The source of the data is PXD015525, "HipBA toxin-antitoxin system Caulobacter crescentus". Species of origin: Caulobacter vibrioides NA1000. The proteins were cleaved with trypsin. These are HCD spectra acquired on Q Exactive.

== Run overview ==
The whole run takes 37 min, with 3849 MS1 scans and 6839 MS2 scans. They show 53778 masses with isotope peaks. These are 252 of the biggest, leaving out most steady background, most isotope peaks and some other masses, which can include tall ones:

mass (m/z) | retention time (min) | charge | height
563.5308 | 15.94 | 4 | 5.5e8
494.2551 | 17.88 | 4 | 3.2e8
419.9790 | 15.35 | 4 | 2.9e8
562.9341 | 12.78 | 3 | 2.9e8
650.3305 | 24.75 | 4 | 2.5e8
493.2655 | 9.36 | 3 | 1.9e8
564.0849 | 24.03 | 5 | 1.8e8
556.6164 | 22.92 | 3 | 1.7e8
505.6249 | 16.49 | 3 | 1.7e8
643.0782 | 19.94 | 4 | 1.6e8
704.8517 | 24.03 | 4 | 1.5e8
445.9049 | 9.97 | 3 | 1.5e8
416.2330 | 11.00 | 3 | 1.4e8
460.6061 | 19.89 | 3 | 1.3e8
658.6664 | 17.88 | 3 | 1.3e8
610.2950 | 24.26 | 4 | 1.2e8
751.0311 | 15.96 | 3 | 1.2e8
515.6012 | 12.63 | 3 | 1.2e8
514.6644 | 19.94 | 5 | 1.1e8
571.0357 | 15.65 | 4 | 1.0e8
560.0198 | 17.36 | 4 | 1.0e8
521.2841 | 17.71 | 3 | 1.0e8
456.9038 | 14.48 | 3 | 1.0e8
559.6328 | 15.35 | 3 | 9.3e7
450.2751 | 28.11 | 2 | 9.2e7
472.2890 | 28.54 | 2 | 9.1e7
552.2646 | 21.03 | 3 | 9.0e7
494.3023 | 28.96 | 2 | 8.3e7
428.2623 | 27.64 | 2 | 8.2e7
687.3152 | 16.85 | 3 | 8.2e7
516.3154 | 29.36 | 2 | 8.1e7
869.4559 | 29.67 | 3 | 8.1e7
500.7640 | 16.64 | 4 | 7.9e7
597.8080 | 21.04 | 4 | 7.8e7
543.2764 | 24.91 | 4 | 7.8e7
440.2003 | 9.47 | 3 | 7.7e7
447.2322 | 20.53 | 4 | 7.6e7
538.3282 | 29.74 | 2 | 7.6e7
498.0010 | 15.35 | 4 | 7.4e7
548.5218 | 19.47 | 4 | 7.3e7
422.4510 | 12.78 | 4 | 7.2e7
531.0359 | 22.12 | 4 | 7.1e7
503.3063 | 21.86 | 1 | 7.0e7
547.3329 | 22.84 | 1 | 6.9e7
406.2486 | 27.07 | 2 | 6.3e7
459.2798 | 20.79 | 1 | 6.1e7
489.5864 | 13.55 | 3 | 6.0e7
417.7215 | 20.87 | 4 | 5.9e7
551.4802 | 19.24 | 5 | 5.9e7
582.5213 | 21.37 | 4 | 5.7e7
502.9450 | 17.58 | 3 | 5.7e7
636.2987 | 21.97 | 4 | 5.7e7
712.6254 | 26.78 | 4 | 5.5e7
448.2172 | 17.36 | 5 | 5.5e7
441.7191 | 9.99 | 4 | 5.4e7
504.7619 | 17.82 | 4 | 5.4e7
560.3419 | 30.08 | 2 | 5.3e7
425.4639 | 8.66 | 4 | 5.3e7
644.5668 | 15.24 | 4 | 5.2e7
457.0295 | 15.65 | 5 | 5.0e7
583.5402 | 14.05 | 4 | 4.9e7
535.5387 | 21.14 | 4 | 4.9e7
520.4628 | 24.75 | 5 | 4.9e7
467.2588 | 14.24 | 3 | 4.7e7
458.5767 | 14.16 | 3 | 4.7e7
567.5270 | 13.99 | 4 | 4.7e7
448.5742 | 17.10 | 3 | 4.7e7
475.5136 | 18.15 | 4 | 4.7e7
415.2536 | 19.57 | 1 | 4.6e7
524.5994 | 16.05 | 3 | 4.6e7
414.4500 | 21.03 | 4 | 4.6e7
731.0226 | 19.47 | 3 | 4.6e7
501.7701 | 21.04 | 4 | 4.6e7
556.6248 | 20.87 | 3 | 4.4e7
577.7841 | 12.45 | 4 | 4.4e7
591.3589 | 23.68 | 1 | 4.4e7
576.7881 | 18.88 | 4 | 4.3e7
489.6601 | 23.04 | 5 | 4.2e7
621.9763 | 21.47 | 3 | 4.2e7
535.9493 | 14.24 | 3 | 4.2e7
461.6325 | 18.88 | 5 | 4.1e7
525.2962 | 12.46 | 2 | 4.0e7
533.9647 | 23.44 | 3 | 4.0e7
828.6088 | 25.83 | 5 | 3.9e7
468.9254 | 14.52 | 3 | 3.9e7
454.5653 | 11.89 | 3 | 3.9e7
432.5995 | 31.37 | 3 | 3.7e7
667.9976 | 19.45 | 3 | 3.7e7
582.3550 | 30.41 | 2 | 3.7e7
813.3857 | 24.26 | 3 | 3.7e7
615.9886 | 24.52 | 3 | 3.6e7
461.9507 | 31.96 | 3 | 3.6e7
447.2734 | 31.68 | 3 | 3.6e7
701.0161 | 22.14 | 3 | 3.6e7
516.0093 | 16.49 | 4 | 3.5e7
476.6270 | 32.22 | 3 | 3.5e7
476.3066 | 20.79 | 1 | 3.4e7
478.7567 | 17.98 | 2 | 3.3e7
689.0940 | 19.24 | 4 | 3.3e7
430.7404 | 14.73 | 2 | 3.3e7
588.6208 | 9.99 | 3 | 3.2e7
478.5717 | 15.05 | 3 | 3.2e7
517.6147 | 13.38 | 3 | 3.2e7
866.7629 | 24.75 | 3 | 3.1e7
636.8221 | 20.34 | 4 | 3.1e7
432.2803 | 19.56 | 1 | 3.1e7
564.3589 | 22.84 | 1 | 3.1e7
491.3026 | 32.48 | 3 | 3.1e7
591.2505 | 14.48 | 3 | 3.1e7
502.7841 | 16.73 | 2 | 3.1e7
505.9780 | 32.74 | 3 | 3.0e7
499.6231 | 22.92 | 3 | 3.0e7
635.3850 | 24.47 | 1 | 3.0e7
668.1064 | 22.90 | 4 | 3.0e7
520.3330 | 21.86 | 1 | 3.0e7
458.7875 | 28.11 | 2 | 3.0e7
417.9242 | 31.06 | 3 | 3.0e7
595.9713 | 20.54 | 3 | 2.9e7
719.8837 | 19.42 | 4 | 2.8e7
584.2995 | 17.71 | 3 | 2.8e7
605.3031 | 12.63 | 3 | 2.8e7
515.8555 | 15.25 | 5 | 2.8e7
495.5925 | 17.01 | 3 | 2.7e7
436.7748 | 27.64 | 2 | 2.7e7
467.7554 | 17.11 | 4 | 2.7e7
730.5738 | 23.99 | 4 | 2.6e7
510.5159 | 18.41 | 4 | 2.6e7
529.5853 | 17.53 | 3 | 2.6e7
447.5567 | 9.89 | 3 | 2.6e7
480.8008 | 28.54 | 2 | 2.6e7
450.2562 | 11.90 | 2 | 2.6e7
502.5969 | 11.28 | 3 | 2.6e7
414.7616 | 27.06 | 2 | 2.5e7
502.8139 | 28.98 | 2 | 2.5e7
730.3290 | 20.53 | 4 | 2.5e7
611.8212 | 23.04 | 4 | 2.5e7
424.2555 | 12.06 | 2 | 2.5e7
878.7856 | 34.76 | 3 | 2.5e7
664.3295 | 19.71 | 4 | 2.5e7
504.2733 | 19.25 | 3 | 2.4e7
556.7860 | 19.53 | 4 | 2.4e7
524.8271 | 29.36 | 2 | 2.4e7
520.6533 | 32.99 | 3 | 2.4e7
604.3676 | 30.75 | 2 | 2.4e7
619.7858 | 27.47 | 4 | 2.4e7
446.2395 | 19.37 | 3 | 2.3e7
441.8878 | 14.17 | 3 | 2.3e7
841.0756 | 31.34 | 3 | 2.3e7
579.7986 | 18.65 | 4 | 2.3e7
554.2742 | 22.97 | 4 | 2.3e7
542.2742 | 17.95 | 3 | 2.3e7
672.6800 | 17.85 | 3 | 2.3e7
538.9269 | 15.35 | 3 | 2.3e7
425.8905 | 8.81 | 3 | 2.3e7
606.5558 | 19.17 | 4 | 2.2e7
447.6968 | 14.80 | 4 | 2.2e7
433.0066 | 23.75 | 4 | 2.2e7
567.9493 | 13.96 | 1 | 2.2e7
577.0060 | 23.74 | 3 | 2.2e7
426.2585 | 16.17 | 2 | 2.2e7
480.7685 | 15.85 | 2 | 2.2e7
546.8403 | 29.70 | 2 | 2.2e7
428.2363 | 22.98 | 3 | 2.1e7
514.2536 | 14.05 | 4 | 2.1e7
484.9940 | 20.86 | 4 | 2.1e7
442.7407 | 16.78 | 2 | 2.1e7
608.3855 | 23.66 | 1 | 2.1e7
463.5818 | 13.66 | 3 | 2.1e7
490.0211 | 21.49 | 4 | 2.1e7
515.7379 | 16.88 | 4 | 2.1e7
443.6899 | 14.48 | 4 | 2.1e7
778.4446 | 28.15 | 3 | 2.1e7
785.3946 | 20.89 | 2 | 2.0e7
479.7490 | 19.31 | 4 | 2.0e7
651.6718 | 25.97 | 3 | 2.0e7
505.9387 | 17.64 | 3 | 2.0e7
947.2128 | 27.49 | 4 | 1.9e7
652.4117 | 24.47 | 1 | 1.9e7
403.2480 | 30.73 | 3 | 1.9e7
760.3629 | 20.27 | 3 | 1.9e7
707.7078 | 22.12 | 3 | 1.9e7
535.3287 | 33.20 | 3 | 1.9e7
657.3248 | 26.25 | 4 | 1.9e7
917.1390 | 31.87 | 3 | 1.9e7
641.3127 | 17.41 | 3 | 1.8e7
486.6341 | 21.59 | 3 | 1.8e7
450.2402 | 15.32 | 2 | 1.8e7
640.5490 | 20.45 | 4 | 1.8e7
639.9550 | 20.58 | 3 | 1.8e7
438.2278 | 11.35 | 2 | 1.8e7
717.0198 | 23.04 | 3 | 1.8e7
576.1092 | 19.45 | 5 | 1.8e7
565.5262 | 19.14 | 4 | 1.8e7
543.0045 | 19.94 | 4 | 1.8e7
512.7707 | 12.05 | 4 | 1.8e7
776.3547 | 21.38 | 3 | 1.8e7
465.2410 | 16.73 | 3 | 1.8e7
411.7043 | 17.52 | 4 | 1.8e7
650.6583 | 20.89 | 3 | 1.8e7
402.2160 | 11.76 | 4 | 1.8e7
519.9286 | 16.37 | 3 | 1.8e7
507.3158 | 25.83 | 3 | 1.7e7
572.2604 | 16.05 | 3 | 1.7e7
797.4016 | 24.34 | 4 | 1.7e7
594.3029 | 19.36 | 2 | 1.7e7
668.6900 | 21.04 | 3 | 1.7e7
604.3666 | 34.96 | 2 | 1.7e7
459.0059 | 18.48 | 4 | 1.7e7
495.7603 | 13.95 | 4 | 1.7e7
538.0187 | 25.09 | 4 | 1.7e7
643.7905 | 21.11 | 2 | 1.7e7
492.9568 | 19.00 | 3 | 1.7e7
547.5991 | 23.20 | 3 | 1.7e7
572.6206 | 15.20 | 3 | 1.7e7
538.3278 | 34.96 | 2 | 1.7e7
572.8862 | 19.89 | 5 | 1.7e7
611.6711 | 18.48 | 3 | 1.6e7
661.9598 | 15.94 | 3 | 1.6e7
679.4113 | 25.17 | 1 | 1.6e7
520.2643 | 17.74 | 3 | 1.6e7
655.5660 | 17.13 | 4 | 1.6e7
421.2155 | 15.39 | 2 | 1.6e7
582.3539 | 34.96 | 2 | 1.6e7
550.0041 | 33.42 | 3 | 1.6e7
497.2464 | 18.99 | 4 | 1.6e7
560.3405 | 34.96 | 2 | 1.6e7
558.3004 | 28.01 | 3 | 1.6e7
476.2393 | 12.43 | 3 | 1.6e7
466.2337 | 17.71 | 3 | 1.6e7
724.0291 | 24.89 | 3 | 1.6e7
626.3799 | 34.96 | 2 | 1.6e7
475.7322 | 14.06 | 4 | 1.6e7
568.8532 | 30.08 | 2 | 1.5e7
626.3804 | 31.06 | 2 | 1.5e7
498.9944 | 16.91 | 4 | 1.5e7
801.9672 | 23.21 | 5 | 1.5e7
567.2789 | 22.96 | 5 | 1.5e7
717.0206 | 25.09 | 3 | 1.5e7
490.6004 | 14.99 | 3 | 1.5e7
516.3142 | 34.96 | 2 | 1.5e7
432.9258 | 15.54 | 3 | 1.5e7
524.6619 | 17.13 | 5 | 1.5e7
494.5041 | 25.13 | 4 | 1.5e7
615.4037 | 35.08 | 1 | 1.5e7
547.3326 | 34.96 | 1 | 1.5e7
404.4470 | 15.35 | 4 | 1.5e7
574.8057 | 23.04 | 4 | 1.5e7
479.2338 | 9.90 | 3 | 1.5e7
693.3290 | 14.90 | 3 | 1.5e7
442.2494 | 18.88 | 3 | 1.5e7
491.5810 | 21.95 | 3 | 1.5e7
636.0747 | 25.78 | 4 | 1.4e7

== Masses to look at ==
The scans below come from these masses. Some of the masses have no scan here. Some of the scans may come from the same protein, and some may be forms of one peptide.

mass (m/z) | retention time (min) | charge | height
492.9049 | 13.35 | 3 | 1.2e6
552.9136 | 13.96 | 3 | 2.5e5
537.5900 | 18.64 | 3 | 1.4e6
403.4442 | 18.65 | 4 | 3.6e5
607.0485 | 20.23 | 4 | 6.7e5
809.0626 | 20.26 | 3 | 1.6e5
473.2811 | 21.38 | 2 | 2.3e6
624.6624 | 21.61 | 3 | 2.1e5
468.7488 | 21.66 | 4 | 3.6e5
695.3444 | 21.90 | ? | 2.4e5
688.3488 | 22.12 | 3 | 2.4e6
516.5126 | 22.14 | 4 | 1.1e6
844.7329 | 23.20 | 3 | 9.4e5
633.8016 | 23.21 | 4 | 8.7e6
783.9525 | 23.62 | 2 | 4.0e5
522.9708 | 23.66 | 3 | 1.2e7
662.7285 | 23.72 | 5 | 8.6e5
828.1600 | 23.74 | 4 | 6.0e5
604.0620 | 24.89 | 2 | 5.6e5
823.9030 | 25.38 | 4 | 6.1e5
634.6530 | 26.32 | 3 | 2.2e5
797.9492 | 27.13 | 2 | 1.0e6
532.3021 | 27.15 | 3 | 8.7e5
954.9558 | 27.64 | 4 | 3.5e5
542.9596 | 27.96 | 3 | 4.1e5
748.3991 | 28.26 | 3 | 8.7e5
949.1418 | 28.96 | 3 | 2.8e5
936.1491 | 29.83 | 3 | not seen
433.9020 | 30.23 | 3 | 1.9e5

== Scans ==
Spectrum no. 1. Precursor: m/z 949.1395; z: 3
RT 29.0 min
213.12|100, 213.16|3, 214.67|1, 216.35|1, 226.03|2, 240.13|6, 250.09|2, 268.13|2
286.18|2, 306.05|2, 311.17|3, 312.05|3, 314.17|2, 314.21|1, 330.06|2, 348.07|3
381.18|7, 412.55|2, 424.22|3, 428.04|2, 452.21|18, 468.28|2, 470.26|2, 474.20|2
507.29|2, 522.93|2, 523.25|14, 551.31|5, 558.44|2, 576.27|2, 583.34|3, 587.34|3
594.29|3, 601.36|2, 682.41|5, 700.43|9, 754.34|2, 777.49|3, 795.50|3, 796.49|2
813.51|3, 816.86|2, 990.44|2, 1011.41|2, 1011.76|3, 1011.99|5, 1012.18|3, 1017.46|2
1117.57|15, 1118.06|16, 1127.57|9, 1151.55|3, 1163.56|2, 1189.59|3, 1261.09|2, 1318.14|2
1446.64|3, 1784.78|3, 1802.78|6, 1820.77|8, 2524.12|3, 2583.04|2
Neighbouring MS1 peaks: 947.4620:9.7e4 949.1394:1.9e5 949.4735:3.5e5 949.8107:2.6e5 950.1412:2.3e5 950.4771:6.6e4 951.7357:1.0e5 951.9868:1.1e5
Ions assigned: 213.12: y2 +PP; 314.17: y3 +T; 1017.46: y10; 213.16: b2 +LV; 314.21: b3 +T; 587.34: b6 +TTA; 700.43: b7 +L; 813.51: b8 +L; 1820.77: y17-H2O; 682.41: b7-H2O; 795.50: b8-H2O; 286.18: internal-TAL
Best match: LVTTTALLPPLHFHGDDAPFDGESTPP - very likely, 90%
Protein: Nickel-responsive regulator NikR (CCNA_01902, A0A0H3C7P4)

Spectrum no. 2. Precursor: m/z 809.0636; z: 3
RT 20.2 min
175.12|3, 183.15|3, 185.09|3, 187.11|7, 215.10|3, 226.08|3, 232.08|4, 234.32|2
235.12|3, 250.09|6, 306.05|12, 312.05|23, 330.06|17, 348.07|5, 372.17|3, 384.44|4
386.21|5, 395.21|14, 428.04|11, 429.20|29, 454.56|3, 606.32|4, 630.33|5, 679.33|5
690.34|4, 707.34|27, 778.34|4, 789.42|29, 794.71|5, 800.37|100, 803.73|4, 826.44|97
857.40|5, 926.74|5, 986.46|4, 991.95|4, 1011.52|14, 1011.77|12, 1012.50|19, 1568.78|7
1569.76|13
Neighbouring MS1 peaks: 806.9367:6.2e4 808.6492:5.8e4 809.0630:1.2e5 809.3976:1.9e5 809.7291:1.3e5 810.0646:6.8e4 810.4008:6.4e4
Ions assigned: 175.12: y1 +R; 386.21: y4 +PGG; 826.44: y8; 1012.50: y10 +AD; 1568.78: y16; 429.20: b7 2+; 606.32: b11 2+; 707.34: b13 2+ +SD; 800.37: b15 2+ +AD
Best match: RRDEGQDLGLASDADPELTPGGR - very likely, 90%
Protein: HATPase superfamily protein (CCNA_01083, A0A0H3C7A1)

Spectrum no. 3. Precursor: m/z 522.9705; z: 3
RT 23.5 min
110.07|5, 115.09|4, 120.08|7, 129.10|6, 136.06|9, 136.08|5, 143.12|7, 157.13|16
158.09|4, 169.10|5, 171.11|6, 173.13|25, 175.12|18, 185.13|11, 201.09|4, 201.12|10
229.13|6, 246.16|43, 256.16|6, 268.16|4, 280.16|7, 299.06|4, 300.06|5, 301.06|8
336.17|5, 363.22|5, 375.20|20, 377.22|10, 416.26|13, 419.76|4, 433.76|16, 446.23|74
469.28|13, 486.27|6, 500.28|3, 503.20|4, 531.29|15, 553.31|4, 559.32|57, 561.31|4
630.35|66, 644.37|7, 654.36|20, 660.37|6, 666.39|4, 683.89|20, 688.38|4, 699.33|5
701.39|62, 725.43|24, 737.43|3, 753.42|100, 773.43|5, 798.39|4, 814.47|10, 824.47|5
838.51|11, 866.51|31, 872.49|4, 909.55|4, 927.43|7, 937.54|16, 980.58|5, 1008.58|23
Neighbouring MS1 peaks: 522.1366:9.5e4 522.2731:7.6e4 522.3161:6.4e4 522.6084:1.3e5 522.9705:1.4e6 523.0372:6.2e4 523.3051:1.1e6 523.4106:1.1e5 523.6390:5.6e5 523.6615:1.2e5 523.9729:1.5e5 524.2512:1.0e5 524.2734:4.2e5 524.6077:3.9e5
Ions assigned: 175.12: y1 +R; 246.16: y2 +A; 375.20: y3 +E; 446.23: y4 +A; 559.32: y5 +I; 280.16: y5 2+; 630.35: y6 +A; 701.39: y7 +A; 814.47: y8 +I; 683.89: y13 2+; 201.12: b2 +TV; 486.27: b4 +ER; 654.36: b6 +PA; 753.42: b7 +V; 377.22: b7 2+; 866.51: b8 +I; 433.76: b8 2+; 937.54: b9 +A; 469.28: b9 2+; 1008.58: b10 +A; 158.09: y1-NH3; 229.13: y2-NH3; 688.38: b14-NH3 2+; 173.13: a2; 725.43: a7; 838.51: a8; 909.55: a9; 980.58: a10; 143.12: internal-AV-CO; 157.13: internal-IA-CO; 169.10: internal-PA; 171.11: internal-AV; 185.13: internal-IA; 201.09: internal-AE; 256.16: internal-IAA; 268.16: internal-PAV
Best match: TVERPAVIAAIAEAR - near certain, 99%
Protein: Transcription elongation factor GreA (greA, B8H1V7)

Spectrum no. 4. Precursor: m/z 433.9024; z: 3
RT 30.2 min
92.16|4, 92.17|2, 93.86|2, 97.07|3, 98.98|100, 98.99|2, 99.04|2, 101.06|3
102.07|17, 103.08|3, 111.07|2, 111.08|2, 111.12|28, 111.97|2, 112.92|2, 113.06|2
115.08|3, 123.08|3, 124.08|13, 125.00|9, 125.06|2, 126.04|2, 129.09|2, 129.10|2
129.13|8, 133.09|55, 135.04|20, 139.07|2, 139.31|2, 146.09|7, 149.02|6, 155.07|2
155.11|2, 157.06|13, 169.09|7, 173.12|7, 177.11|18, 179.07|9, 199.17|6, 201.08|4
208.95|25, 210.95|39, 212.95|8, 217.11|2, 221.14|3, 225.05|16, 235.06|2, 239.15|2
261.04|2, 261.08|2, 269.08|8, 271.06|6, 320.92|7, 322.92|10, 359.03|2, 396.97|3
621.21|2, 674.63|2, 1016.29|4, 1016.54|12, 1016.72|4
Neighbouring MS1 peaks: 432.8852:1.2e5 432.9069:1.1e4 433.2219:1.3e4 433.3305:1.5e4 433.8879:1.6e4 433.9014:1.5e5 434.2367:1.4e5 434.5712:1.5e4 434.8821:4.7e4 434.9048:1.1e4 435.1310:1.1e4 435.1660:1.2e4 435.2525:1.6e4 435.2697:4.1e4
Ions assigned: no ion series assigned
Best match: unidentified

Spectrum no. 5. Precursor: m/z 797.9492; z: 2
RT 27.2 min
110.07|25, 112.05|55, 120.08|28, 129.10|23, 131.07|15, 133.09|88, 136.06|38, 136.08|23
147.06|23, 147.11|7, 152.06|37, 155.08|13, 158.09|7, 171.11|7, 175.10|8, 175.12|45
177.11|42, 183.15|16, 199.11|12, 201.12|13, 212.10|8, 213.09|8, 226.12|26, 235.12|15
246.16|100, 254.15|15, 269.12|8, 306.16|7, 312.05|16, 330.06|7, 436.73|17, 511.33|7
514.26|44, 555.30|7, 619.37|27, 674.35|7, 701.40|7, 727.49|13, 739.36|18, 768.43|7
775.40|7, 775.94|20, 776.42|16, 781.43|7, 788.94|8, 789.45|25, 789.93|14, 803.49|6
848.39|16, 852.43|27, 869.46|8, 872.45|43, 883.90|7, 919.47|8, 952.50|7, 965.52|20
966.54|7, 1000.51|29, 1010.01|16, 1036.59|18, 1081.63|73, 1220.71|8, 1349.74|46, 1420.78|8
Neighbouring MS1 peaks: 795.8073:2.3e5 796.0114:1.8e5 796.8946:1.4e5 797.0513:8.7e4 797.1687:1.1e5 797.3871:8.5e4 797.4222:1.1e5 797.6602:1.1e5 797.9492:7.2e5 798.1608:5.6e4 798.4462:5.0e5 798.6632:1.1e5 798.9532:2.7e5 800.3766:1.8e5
Ions assigned: 175.12: y1 +R; 246.16: y2 +A; 701.40: y7; 1081.63: y11; 619.37: y12 2+ +R; 514.26: b4; 781.43: b7 +PAV; 1036.59: b10 +IAA; 1220.71: b12 +IA; 1349.74: b13 +E; 1420.78: b14 +A; 158.09: y1-NH3; 201.12: a2; 788.94: precursor-H2O 2+; 789.45: precursor-NH3 2+
Best match: [+27.9949]-TVERPAVIAAIAEAR - long shot, 30%; else none of these - likely, 70%
Protein: Transcription elongation factor GreA (greA, B8H1V7), if the peptide is right

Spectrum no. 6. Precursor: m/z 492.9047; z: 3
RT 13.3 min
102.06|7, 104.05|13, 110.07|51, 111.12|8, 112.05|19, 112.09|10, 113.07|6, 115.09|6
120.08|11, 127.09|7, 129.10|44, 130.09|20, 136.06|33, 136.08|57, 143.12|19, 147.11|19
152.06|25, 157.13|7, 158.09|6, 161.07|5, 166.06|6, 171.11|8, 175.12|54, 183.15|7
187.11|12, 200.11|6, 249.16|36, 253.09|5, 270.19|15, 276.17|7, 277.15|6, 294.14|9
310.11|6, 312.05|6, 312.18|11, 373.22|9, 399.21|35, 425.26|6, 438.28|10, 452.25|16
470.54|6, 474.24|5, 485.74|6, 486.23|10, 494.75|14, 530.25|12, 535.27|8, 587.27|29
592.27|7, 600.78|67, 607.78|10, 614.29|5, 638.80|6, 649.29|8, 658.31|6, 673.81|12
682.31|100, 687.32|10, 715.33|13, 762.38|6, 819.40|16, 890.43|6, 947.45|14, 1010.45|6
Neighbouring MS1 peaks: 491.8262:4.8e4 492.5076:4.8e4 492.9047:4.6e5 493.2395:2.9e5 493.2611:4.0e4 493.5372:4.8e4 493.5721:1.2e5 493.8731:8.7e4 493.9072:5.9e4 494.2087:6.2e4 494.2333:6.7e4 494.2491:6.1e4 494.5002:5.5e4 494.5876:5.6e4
Ions assigned: 175.12: y1 +R; 312.18: y2 +H; 399.21: y3 +S; 200.11: y3 2+; 530.25: y4 +M; 587.27: y5 +G; 294.14: y5 2+; 658.31: y6 +A; 715.33: y7 +G; 600.78: y11 2+; 682.31: y12 2+ +Y; 277.15: b2 +IY; 762.38: b6; 819.40: b7 +G; 890.43: b8 +A; 947.45: b9 +G; 474.24: b9 2+; 158.09: y1-NH3; 592.27: y11-NH3 2+; 673.81: y12-NH3 2+; 249.16: a2; 104.05: imm. M; 110.07: imm. H; 112.09: imm. R-NH3; 136.08: imm. Y
Best match: IYVRDDGAGMSHR - near certain, 99%
Protein: HATPase superfamily protein (CCNA_01083, A0A0H3C7A1)

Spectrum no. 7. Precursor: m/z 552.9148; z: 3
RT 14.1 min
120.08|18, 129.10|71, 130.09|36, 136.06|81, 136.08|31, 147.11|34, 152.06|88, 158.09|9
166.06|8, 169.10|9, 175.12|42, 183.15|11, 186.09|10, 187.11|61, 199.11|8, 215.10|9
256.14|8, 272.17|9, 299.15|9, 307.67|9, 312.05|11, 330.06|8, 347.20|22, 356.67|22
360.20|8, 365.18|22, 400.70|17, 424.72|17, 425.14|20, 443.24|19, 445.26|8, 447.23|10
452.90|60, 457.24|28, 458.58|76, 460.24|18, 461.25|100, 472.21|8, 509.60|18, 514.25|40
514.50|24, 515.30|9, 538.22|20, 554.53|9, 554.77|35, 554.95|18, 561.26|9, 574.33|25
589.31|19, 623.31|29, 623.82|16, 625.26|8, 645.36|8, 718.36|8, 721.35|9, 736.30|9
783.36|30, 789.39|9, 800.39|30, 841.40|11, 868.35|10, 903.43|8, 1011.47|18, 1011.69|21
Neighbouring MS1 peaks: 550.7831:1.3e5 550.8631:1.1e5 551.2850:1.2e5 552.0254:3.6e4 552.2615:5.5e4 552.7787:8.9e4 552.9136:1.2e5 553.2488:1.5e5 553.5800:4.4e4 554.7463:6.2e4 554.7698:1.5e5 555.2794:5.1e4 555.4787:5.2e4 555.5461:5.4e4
Ions assigned: 147.11: y1 +K; 589.31: y5; 718.36: y6 +E; 789.39: y7 +A; 903.43: y8 +N; 425.14: b4; 538.22: b5 +L; 625.26: b6 +S; 868.35: b8 +EN; 129.10: y1-H2O; 130.09: y1-NH3; 736.30: b7-H2O; 136.08: imm. Y
Best match: [+27.9949]-SHGDLSENAEYHAAK - toss-up, 40%; else none of these - toss-up, 60%
Protein: Transcription elongation factor GreA (greA, B8H1V7), if the peptide is right

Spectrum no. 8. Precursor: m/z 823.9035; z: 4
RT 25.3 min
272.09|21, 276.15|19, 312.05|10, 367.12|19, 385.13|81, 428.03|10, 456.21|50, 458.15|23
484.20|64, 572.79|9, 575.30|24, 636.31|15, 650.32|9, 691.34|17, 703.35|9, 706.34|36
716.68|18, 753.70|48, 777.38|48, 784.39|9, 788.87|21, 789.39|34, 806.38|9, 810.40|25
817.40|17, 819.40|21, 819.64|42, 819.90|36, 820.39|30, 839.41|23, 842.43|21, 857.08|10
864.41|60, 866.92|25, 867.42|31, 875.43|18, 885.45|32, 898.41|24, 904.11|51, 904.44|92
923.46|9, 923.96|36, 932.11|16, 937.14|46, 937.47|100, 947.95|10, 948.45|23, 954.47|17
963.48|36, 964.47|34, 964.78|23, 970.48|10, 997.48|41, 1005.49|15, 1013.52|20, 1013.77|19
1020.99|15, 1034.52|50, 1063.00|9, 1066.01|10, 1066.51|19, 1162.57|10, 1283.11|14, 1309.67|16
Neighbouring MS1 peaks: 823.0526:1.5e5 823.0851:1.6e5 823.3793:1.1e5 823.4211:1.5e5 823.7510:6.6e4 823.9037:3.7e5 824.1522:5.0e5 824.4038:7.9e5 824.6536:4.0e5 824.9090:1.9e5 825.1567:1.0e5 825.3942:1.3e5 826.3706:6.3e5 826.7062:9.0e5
Ions assigned: 276.15: y2 +EK; 575.30: y5 +GEI; 706.34: y6 +M; 777.38: y7 +A; 864.41: y8 +S; 963.48: y9 +V; 1034.52: y10 +A; 1162.57: y11 +Q; 650.32: y12 2+ +H; 885.45: y17 2+; 636.31: y18 3+ +H; 904.11: y26 3+; 937.14: y27 3+ +V; 385.13: b4; 484.20: b5 +V; 898.41: b18 2+; 947.95: b19 2+ +V; 997.48: b20 2+ +V; 1066.01: b21 2+ +H; 753.70: b22 3+ +Q; 810.40: b24 3+ +AV; 839.41: b25 3+ +S; 572.79: y11-H2O 2+; 691.34: y13-NH3 2+; 367.12: b4-H2O; 456.21: a5; 819.40: precursor-H2O 4+; 819.64: precursor-NH3 4+; 819.90: precursor-NH3 4+ M+1; 904.44: y26 3+ M+1; 937.47: y27 3+ M+1; 1066.51: b21 2+ M+1
Best match: [-17.0265]-QASDVVSTTRGEATHSGQVVHQAVSAMGEIEK - near certain, 99%
Protein: Chemoreceptor McpA (mcpA, Q00986)

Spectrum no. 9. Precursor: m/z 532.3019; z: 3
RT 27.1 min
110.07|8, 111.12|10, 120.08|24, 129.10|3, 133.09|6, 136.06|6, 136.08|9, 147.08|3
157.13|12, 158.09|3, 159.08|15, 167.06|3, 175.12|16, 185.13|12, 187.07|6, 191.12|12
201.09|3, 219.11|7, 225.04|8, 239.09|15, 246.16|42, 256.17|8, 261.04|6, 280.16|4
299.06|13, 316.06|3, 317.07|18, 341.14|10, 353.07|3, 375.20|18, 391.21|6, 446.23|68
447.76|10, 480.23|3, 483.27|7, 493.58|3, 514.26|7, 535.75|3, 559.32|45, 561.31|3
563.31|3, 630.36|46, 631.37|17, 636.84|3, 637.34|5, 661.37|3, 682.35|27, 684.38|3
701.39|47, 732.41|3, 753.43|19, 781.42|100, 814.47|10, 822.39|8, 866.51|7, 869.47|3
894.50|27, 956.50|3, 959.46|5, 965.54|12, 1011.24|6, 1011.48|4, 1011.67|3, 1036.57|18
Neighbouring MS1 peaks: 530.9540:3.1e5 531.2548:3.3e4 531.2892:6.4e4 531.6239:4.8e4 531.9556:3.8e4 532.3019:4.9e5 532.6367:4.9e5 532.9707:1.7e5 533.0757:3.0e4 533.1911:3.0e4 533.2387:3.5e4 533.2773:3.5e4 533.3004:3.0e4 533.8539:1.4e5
Relative to scan 3, the neutral mass is about 27.99 Da heavier. Shared peaks include that scan's y2, y3, y4, y5, y5 2+, y6, y7 and y8. Shifted by that mass, divided by the ion's charge: scan 3's b4 to 514.26, b6 to 682.35, b7 to 781.42, b7 2+ to 391.21, b8 to 894.50.
Ions assigned: 175.12: y1 +R; 246.16: y2 +A; 375.20: y3 +E; 446.23: y4 +A; 559.32: y5 +I; 280.16: y5 2+; 630.36: y6 +A; 701.39: y7 +A; 814.47: y8 +I; 514.26: b4; 682.35: b6 +PA; 781.42: b7 +V; 391.21: b7 2+; 894.50: b8 +I; 447.76: b8 2+; 965.54: b9 +A; 483.27: b9 2+; 1036.57: b10 +A; 158.09: y1-NH3; 753.43: a7; 866.51: a8; 157.13: internal-IA-CO; 185.13: internal-IA; 201.09: internal-AE; 256.17: internal-IAA
Best match: [+27.9949]-TVERPAVIAAIAEAR - likely, 80%; else none of these - long shot, 20%
Protein: Transcription elongation factor GreA (greA, B8H1V7), if the peptide is right

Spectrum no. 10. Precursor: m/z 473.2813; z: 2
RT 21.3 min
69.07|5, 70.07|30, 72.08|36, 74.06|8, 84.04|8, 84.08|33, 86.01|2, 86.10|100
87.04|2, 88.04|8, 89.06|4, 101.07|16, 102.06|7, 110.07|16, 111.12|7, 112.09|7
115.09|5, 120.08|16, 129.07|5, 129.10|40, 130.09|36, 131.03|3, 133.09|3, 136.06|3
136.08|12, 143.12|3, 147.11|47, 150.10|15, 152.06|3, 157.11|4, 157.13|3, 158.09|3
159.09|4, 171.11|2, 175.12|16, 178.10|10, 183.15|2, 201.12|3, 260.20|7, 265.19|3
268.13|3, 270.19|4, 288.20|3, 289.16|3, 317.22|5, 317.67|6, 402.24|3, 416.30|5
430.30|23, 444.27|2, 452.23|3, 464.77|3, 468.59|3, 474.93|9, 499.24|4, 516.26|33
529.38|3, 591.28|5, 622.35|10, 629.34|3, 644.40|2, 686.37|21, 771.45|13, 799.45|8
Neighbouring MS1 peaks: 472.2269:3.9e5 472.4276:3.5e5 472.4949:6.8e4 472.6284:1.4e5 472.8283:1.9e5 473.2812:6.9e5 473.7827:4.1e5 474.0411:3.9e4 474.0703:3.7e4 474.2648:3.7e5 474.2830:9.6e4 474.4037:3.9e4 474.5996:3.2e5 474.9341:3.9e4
Ions assigned: 147.11: y1 +K; 260.20: y2 +L; 317.22: y3 +G; 430.30: y4 +L; 516.26: b4; 629.34: b5 +L; 686.37: b6 +G; 799.45: b7 +L; 129.10: y1-H2O; 130.09: y1-NH3; 499.24: b4-NH3; 771.45: a7; 464.77: precursor-NH3 2+; 143.12: internal-LG-CO; 171.11: internal-LG; 84.08: imm. K-NH3; 86.10: imm. L/I; 88.04: imm. D; 112.09: imm. R-NH3
Best match: RMLDLGLK - very likely, 95%
Protein: Adenine deaminase (CCNA_03284, B8H3Z4)

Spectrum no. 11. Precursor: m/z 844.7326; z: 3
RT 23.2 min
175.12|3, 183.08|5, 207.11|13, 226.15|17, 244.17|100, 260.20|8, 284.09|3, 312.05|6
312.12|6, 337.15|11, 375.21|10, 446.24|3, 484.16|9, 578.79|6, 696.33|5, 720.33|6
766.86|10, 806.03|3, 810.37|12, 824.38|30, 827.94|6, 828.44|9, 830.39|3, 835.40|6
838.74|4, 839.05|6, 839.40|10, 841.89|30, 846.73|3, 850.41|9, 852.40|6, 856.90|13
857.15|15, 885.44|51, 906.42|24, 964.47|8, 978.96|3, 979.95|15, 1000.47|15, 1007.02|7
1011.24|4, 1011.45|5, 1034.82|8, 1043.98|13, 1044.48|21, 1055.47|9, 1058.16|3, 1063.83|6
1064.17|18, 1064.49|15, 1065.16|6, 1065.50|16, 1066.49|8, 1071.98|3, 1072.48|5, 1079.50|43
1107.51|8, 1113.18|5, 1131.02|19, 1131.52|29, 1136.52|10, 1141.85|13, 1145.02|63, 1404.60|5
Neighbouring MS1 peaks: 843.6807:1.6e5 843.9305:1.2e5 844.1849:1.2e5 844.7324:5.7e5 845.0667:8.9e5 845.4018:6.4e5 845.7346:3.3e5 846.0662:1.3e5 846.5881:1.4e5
Ions assigned: 244.17: y2 +PK; 375.21: y3 +M; 446.24: y4 +A; 850.41: y7 +EFQ; 1066.49: y9 +TD; 766.86: y12 2+ +RYF; 824.38: y13 2+ +D; 885.44: b8; 1000.47: b9 +D; 578.79: b10 2+ +R; 841.89: b14 2+; 906.42: b15 2+ +E; 979.95: b16 2+ +F; 1043.98: b17 2+ +Q; 1079.50: b18 2+ +A; 1145.02: b19 2+ +M; 226.15: y2-H2O; 838.74: precursor-H2O 3+; 839.05: precursor-NH3 3+; 839.40: precursor-NH3 3+ M+1; 1044.48: b17 2+ M+1
Best match: VPTRTNTDDRYFTDEFQAMPK - near certain, 99%
Protein: UDP-galactopyranose mutase (CCNA_00465, A0A0H3C4Q9)

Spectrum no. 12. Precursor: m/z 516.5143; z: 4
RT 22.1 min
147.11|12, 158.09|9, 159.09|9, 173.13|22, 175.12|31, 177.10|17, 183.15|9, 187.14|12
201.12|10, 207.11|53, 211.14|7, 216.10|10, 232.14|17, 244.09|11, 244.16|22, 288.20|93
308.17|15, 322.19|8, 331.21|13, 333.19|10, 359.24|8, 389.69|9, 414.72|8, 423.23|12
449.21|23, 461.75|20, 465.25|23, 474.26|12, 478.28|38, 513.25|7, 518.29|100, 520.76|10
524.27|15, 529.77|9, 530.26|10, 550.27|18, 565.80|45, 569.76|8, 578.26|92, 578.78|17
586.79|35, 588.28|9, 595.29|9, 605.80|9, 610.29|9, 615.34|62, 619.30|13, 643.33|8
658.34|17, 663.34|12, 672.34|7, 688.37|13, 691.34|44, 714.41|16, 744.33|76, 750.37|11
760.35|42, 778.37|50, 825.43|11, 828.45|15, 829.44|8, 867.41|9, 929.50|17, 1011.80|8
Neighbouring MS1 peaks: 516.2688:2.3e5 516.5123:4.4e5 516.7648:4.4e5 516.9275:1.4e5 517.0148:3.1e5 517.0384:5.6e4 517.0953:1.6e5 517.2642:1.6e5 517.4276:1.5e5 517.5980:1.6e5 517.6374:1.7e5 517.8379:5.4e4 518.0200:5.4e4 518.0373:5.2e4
Ions assigned: 175.12: y1 +R; 232.14: y2 +G; 331.21: y3 +V; 478.28: y4 +F; 615.34: y5 +H; 308.17: y5 2+; 714.41: y6 +V; 828.45: y7 +N; 414.72: y7 2+; 929.50: y8 +T; 465.25: y8 2+; 529.77: y9 2+ +E; 586.79: y10 2+ +N; 643.33: y11 2+ +L; 449.21: b3 +RYE; 578.26: b4 +E; 691.34: b5 +L; 778.37: b6 +S; 389.69: b6 2+; 158.09: y1-NH3; 520.76: y9-H2O 2+; 760.35: b6-H2O; 550.27: a4; 750.37: a6; 173.13: internal-LS-CO; 201.12: internal-LS; 216.10: internal-TN; 244.09: internal-NE
Best match: RYEELSLNETNVHFVGR - near certain, 99%
Protein: UDP-galactopyranose mutase (CCNA_00465, A0A0H3C4Q9)

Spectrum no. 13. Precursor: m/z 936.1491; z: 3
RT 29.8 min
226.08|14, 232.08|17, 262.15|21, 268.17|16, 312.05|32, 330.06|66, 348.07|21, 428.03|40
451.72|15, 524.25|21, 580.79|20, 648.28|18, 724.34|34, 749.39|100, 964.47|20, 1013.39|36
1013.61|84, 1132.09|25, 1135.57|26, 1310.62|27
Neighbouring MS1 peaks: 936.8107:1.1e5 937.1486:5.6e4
Ions assigned: 262.15: y2 +SR; 524.25: y4 +FD; 964.47: y8; 1135.57: y10 +GN; 724.34: b6
Best match: ARFAYDPPAGLLVVSNGNNVNIFDSR - toss-up, 60%; else none of these - toss-up, 40%
Protein: Outer-membrane lipoproteins carrier protein (CCNA_03820, A0A0H3CEG1), if the peptide is right

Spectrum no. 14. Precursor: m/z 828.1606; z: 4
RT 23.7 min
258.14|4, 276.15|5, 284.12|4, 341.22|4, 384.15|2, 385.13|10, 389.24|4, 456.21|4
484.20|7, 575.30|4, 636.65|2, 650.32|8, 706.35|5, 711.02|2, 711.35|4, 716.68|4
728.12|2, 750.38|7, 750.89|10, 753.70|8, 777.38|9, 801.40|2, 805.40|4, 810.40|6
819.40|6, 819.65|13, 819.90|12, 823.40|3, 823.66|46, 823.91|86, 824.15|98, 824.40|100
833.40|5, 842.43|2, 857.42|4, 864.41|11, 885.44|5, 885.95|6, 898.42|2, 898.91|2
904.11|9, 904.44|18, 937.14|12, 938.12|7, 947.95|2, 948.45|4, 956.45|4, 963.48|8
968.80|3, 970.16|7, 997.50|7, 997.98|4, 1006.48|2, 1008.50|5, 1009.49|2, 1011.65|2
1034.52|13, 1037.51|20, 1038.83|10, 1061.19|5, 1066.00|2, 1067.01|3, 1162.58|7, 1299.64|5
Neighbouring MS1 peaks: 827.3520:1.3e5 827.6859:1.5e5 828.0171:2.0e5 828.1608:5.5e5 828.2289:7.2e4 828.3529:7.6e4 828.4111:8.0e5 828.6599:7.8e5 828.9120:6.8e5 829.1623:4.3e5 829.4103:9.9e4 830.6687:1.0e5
Compared with scan 8, this peptide measures about 17.03 Da heavier. The peaks in common include scan 8's y8, y9, y10, y11, y12 2+, y17 2+, y26 3+ and y27 3+. Shifted by that mass, divided by the ion's charge: that scan's b19 2+ to 956.45.
Ions assigned: 276.15: y2 +EK; 389.24: y3 +I; 575.30: y5 +GE; 706.35: y6 +M; 777.38: y7 +A; 864.41: y8 +S; 963.48: y9 +V; 1034.52: y10 +A; 1162.58: y11 +Q; 1299.64: y12 +H; 650.32: y12 2+; 885.44: y17 2+; 904.11: y26 3+; 937.14: y27 3+ +V; 970.16: y28 3+ +V; 1008.50: y29 3+ +D; 1037.51: y30 3+ +S; 1061.19: y31 3+ +A; 956.45: b19 2+; 716.68: b21 3+ +VH; 258.14: y2-H2O; 384.15: b4-H2O; 385.13: b4-NH3; 484.20: b5-NH3; 805.40: b16-H2O 2+; 898.42: b18-NH3 2+; 947.95: b19-NH3 2+; 997.50: b20-NH3 2+; 1066.00: b21-NH3 2+; 823.66: precursor-H2O 4+; 823.91: precursor-NH3 4+; 824.15: precursor-NH3 4+ M+1; 824.40: precursor-NH3 4+ M+2; 885.95: y17 2+ M+1; 904.44: y26 3+ M+1; 948.45: b19-NH3 2+ M+1
Best match: QASDVVSTTRGEATHSGQVVHQAVSAMGEIEK - near certain, 99%
Protein: Chemoreceptor McpA (mcpA, Q00986)

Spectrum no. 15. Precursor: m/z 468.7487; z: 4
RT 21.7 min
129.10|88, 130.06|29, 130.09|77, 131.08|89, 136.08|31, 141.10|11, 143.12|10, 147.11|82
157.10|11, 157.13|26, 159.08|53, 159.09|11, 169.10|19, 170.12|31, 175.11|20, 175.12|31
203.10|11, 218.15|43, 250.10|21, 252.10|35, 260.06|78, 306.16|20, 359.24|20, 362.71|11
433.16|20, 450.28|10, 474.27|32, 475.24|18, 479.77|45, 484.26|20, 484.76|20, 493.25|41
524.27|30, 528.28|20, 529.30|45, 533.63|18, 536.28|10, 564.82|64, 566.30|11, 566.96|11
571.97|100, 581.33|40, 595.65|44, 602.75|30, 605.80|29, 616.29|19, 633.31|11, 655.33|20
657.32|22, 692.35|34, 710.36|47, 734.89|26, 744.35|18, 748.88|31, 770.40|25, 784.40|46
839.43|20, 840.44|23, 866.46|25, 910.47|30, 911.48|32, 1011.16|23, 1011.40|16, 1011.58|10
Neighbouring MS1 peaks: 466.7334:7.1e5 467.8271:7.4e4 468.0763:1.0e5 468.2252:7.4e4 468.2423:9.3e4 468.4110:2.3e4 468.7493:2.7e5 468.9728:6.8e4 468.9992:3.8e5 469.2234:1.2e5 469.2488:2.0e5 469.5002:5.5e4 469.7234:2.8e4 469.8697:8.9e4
Ions assigned: 147.11: y1 +K; 218.15: y2 +A; 479.77: y9 2+; 529.30: y10 2+ +V; 564.82: y11 2+ +A; 533.63: y14 3+ +RWQ; 571.97: y15 3+ +D; 595.65: y16 3+ +A; 159.08: b2 +SA; 616.29: b5 +DRW; 744.35: b6 +Q; 493.25: b9 2+ +AVA; 129.10: y1-H2O; 130.09: y1-NH3; 131.08: a2; 159.09: imm. W
Best match: SADRWQAVAEREAALAK - near certain, 99%
Protein: HATPase superfamily protein (CCNA_01083, A0A0H3C7A1)

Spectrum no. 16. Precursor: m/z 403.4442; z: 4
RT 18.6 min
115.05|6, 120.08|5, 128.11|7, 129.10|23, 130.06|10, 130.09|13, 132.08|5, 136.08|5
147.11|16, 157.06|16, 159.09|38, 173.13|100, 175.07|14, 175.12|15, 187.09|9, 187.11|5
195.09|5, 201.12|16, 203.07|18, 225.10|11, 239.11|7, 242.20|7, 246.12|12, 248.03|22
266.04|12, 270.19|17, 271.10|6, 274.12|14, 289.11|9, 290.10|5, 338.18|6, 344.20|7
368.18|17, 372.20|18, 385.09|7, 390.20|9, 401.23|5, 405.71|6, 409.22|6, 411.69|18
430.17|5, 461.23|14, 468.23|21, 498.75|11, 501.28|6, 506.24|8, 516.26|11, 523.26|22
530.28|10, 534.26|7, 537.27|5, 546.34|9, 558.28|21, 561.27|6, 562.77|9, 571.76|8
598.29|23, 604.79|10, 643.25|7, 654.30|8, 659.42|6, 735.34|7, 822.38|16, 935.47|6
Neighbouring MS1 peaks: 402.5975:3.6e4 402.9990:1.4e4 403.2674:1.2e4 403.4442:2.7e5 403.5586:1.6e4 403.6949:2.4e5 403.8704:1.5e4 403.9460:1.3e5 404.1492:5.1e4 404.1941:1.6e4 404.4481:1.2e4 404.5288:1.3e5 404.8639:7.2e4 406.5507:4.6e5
Ions assigned: 147.11: y1 +K; 390.20: y4 +GGE; 461.23: y5 +A; 598.29: y6 +H; 735.34: y7 +H; 368.18: y7 2+; 822.38: y8 +S; 411.69: y8 2+; 935.47: y9 +L; 468.23: y9 2+; 561.27: y10 2+ +W; 604.79: y11 2+ +S; 201.12: b2 +SI; 129.10: y1-H2O; 130.09: y1-NH3; 187.09: y4-NH3 2+; 173.13: a2; 115.05: internal-GG; 175.07: internal-SD-CO; 203.07: internal-SD; 225.10: internal-SH; 246.12: internal-SW-CO; 274.12: internal-SW; 290.10: internal-SDS; 338.18: internal-LSH; 159.09: imm. W
Best match: SISDSWLSHHAGGEK - near certain, 99%
Protein: Oxacillin resistance-associated protein fmtC (CCNA_02127, A0A0H3C9V2)

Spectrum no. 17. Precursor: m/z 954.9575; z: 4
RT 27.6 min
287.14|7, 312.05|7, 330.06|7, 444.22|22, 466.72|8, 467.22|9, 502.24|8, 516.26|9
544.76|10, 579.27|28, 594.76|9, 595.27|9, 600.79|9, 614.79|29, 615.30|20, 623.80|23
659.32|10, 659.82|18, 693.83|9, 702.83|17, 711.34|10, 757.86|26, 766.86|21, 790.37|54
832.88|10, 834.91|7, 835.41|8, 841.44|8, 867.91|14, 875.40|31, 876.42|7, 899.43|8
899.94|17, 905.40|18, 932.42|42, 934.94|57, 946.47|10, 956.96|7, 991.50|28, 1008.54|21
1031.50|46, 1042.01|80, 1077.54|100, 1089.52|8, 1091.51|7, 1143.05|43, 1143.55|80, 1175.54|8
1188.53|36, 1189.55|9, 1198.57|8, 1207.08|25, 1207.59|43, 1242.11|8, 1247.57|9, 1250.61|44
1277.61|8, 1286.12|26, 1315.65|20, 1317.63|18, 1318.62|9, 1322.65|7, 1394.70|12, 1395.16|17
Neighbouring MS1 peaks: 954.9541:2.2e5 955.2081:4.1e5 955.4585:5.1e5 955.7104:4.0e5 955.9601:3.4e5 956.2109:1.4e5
Ions assigned: 444.22: y4; 790.37: y8; 905.40: y9 +D; 1188.53: y11 +PW; 594.76: y11 2+; 834.91: y15 2+; 899.43: y16 2+ +E; 934.94: y17 2+ +A; 991.50: y18 2+ +L; 1042.01: y19 2+ +T; 1077.54: y20 2+ +A; 1143.05: y21 2+ +M; 1207.08: y22 2+ +Q; 1250.61: y23 2+ +S; 1286.12: y24 2+ +A; 1207.59: y35 3+; 875.40: b8; 932.42: b9 +G; 466.72: b9 2+; 1031.50: b10 +V; 516.26: b10 2+; 544.76: b11 2+ +G; 1175.54: b12 +S; 623.80: b13 2+ +A; 1317.63: b14 +A; 659.32: b14 2+; 702.83: b15 2+ +S; 766.86: b16 2+ +Q; 867.91: b18 2+ +MA; 1198.57: y22-NH3 2+; 1277.61: y24-NH3 2+; 579.27: b12-H2O 2+; 614.79: b13-H2O 2+; 693.83: b15-H2O 2+; 757.86: b16-H2O 2+; 287.14: internal-ASQ; 467.22: b9 2+ M+1; 595.27: y11 2+ M+1; 835.41: y15 2+ M+1; 1143.55: y21 2+ M+1
Best match: PVYHSGYAGVGSAASQMATLAERPNLPWDSSTAPGDR - near certain, 99%
Protein: HATPase superfamily protein (CCNA_01083, A0A0H3C7A1)

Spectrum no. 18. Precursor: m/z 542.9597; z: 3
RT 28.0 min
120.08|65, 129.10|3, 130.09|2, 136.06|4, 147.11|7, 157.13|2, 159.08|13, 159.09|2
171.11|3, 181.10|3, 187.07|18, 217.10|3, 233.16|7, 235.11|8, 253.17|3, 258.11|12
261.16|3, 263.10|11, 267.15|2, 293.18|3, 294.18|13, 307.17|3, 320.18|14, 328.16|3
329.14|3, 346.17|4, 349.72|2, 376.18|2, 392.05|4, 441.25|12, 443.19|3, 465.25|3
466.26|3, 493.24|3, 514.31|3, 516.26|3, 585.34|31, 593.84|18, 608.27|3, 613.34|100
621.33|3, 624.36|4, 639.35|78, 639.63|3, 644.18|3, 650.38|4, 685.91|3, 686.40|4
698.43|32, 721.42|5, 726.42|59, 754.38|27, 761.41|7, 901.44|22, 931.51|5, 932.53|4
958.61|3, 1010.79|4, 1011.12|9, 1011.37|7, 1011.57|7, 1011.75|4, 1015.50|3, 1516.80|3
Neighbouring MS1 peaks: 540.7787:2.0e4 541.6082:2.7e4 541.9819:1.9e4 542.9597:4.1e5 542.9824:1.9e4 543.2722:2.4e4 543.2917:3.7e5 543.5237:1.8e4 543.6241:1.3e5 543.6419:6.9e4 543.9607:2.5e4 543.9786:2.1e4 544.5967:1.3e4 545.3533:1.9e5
Ions assigned: 147.11: y1 +K; 294.18: y2 +F; 441.25: y3 +F; 639.35: y5 +PT; 320.18: y5 2+; 754.38: y6 +D; 901.44: y7 +F; 613.34: b7; 307.17: b7 2+; 726.42: b8 +L; 129.10: y1-H2O; 130.09: y1-NH3; 621.33: y5-H2O; 253.17: b2-NH3; 585.34: a7; 698.43: a8; 159.08: internal-AS; 233.16: internal-LF-CO; 235.11: internal-FD-CO; 261.16: internal-LF; 263.10: internal-FD; 328.16: internal-PTF-H2O; 346.17: internal-PTF; 376.18: internal-LFD; 493.24: internal-PTFF; 120.08: imm. F
Best match: IRGASGALFDPTFFK - near certain, 99%
Protein: HATPase superfamily protein (CCNA_01083, A0A0H3C7A1)

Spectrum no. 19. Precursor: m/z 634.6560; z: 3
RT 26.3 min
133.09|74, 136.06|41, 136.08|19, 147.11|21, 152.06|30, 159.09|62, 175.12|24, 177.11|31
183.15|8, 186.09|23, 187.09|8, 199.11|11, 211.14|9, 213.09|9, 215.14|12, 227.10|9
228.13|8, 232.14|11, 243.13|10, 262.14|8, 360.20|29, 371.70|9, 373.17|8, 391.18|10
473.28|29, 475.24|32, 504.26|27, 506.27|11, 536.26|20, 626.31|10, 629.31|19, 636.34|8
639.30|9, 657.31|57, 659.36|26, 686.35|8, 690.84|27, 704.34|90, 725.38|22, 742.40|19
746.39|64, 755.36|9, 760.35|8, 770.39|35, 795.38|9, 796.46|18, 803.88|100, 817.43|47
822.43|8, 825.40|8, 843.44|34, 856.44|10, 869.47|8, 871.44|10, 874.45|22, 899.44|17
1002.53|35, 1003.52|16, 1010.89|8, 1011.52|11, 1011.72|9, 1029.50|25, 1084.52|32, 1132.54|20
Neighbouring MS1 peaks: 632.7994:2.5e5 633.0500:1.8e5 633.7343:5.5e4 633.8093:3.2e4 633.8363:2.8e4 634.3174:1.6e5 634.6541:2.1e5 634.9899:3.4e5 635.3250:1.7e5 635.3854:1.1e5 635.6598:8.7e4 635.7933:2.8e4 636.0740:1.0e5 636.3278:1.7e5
Ions assigned: 147.11: y1 +K; 262.14: y2 +D; 391.18: y3 +E; 504.26: y4 +I; 704.34: y6 +AE; 817.43: y7 +I; 1002.53: y9 +GQ; 657.31: b5; 770.39: b6 +I; 899.44: b7 +E; 1084.52: b9 +GQ; 373.17: y3-H2O; 187.09: y3-H2O 2+; 639.30: b5-H2O; 626.31: b11-NH3 2+; 690.84: b12-NH3 2+; 629.31: a5; 742.40: a6; 871.44: a7; 159.09: imm. W
Best match: ERQGWIEGQIAEIEDK via the M+1 peak - near certain, 99%
Protein: Transcription elongation factor GreA (greA, B8H1V7)

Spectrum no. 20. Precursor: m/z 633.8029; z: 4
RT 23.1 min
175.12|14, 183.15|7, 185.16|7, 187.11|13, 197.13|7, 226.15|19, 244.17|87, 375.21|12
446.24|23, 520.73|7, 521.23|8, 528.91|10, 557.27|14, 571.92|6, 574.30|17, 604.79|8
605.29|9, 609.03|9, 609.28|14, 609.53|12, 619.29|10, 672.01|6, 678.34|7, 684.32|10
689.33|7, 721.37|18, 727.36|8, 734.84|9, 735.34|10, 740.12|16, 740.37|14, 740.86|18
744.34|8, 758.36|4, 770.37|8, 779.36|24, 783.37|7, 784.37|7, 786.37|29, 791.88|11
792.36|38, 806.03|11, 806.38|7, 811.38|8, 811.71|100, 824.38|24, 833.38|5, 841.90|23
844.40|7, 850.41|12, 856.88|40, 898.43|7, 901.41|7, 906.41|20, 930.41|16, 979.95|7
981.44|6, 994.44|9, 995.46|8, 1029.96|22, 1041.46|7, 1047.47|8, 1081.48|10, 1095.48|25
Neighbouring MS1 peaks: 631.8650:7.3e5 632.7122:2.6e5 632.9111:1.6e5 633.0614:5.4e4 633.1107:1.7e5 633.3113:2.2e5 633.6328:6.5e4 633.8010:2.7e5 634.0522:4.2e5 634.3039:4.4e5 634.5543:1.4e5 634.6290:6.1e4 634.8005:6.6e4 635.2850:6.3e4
Same neutral mass as scan 11, at another charge and at about the same time. Recurring here: scan 11's b14 2+, b15 2+, b16 2+, y2, y3, y4, y7 and y13 2+.
Ions assigned: 244.17: y2 +PK; 375.21: y3 +M; 446.24: y4 +A; 574.30: y5 +Q; 721.37: y6 +F; 850.41: y7 +E; 824.38: y13 2+; 779.36: y19 3+; 811.71: y20 3+ +P; 609.03: y20 4+; 197.13: b2 +VP; 841.90: b14 2+; 906.41: b15 2+ +E; 979.95: b16 2+ +F; 226.15: y2-H2O; 557.27: y5-NH3; 833.38: y7-NH3; 609.28: y20 4+ M+1; 609.53: y20 4+ M+2
Best match: VPTRTNTDDRYFTDEFQAMPK - near certain, 99%
Protein: UDP-galactopyranose mutase (CCNA_00465, A0A0H3C4Q9)

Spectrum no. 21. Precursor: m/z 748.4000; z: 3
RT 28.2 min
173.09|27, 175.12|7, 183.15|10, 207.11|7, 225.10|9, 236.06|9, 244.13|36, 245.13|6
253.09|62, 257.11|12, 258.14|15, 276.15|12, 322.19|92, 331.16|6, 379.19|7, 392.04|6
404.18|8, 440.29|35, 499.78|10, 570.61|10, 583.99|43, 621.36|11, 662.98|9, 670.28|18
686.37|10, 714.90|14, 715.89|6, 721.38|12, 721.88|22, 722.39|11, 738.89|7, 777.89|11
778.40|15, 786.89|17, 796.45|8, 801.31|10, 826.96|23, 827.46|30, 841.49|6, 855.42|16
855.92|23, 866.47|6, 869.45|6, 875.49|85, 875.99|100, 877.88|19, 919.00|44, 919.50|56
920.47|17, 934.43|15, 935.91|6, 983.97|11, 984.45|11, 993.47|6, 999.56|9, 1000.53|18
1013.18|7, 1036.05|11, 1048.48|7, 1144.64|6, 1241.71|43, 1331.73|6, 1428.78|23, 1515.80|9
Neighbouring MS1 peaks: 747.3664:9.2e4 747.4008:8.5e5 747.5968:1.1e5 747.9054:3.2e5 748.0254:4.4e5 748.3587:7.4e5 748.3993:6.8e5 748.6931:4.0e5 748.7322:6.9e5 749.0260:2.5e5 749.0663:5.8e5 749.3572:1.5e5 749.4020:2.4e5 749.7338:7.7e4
Ions assigned: 175.12: y1 +R; 322.19: y2 +F; 686.37: y12 2+; 826.96: y15 2+ +PIA; 875.49: y16 2+ +P; 919.00: y17 2+ +S; 1000.53: y18 2+ +Y; 1036.05: y19 2+ +A; 173.09: b2 +TA; 244.13: b3 +A; 738.89: b15-NH3 2+; 827.46: y15 2+ M+1; 875.99: y16 2+ M+1; 919.50: y17 2+ M+1
Best match: TAAYSPPIAPTGPIREALDFR - very likely, 90%
Protein: Creatinine amidohydrolase family protein (CCNA_03693, A0A0H3CFN8)

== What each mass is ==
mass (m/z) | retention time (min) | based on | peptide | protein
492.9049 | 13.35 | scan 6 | IYVRDDGAGMSHR | HATPase superfamily protein (A0A0H3C7A1)
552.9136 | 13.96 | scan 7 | [+27.9949]-SHGDLSENAEYHAAK (only a guess) | greA, if the peptide is right
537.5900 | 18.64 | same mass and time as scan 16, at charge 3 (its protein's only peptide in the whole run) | SISDSWLSHHAGGEK | Oxacillin resistance-associated protein fmtC (A0A0H3C9V2) (rests on one peptide)
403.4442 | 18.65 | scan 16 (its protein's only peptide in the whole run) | SISDSWLSHHAGGEK | Oxacillin resistance-associated protein fmtC (A0A0H3C9V2) (rests on one peptide)
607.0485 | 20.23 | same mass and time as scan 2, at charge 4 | RRDEGQDLGLASDADPELTPGGR | HATPase superfamily protein (A0A0H3C7A1)
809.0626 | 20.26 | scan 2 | RRDEGQDLGLASDADPELTPGGR | HATPase superfamily protein (A0A0H3C7A1)
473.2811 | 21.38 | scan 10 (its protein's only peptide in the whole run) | RMLDLGLK | CCNA_03284 (rests on one peptide)
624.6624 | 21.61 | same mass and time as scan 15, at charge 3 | SADRWQAVAEREAALAK | HATPase superfamily protein (A0A0H3C7A1)
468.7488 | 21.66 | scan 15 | SADRWQAVAEREAALAK | HATPase superfamily protein (A0A0H3C7A1)
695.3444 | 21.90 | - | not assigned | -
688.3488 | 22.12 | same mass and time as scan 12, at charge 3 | RYEELSLNETNVHFVGR | UDP-galactopyranose mutase (A0A0H3C4Q9)
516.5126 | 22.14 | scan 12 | RYEELSLNETNVHFVGR | UDP-galactopyranose mutase (A0A0H3C4Q9)
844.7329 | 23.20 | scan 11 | VPTRTNTDDRYFTDEFQAMPK | UDP-galactopyranose mutase (A0A0H3C4Q9)
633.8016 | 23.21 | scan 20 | VPTRTNTDDRYFTDEFQAMPK | UDP-galactopyranose mutase (A0A0H3C4Q9)
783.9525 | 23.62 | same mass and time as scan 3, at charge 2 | TVERPAVIAAIAEAR | greA
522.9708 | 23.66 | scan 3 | TVERPAVIAAIAEAR | greA
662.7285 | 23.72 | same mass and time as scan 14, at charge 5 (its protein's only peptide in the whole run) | QASDVVSTTRGEATHSGQVVHQAVSAMGEIEK | mcpA (rests on one peptide)
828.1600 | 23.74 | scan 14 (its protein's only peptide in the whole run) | QASDVVSTTRGEATHSGQVVHQAVSAMGEIEK | mcpA (rests on one peptide)
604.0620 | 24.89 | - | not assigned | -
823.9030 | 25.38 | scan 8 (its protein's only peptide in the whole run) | [-17.0265]-QASDVVSTTRGEATHSGQVVHQAVSAMGEIEK | mcpA (rests on one peptide)
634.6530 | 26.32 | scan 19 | ERQGWIEGQIAEIEDK via the M+1 peak | greA
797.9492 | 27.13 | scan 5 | [+27.9949]-TVERPAVIAAIAEAR (only a guess) | greA, if the peptide is right
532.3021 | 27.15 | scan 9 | [+27.9949]-TVERPAVIAAIAEAR (uncertain) | greA, if the peptide is right
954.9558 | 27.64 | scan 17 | PVYHSGYAGVGSAASQMATLAERPNLPWDSSTAPGDR | HATPase superfamily protein (A0A0H3C7A1)
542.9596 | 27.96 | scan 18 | IRGASGALFDPTFFK | HATPase superfamily protein (A0A0H3C7A1)
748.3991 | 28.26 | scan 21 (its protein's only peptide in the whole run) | TAAYSPPIAPTGPIREALDFR | Creatinine amidohydrolase family protein (A0A0H3CFN8) (rests on one peptide)
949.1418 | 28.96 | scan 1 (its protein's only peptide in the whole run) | LVTTTALLPPLHFHGDDAPFDGESTPP | Nickel-responsive regulator NikR (A0A0H3C7P4) (rests on one peptide)
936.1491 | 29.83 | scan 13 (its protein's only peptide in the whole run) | ARFAYDPPAGLLVVSNGNNVNIFDSR (uncertain) | Outer-membrane lipoproteins carrier protein (A0A0H3CEG1), if the peptide is right (rests on one peptide)
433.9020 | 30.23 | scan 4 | not assigned | -

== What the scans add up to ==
- Scans 2, 6, 15, 17 and 18: 5 peptides of HATPase superfamily protein (CCNA_01083, A0A0H3C7A1). These scans cover residues 85-97, 112-134, 227-243, 257-293 and 471-485 of its 663 residues.
- Scans 3 and 19: 2 peptides of Transcription elongation factor GreA (greA, B8H1V7). These scans cover residues 23-37 and 53-68 of its 157 residues. Scans 5, 7 and 9 may belong here too.
- Scans 11, 12 and 20: 2 peptides of UDP-galactopyranose mutase (CCNA_00465, A0A0H3C4Q9). These scans cover residues 178-198 and 328-344 of its 370 residues.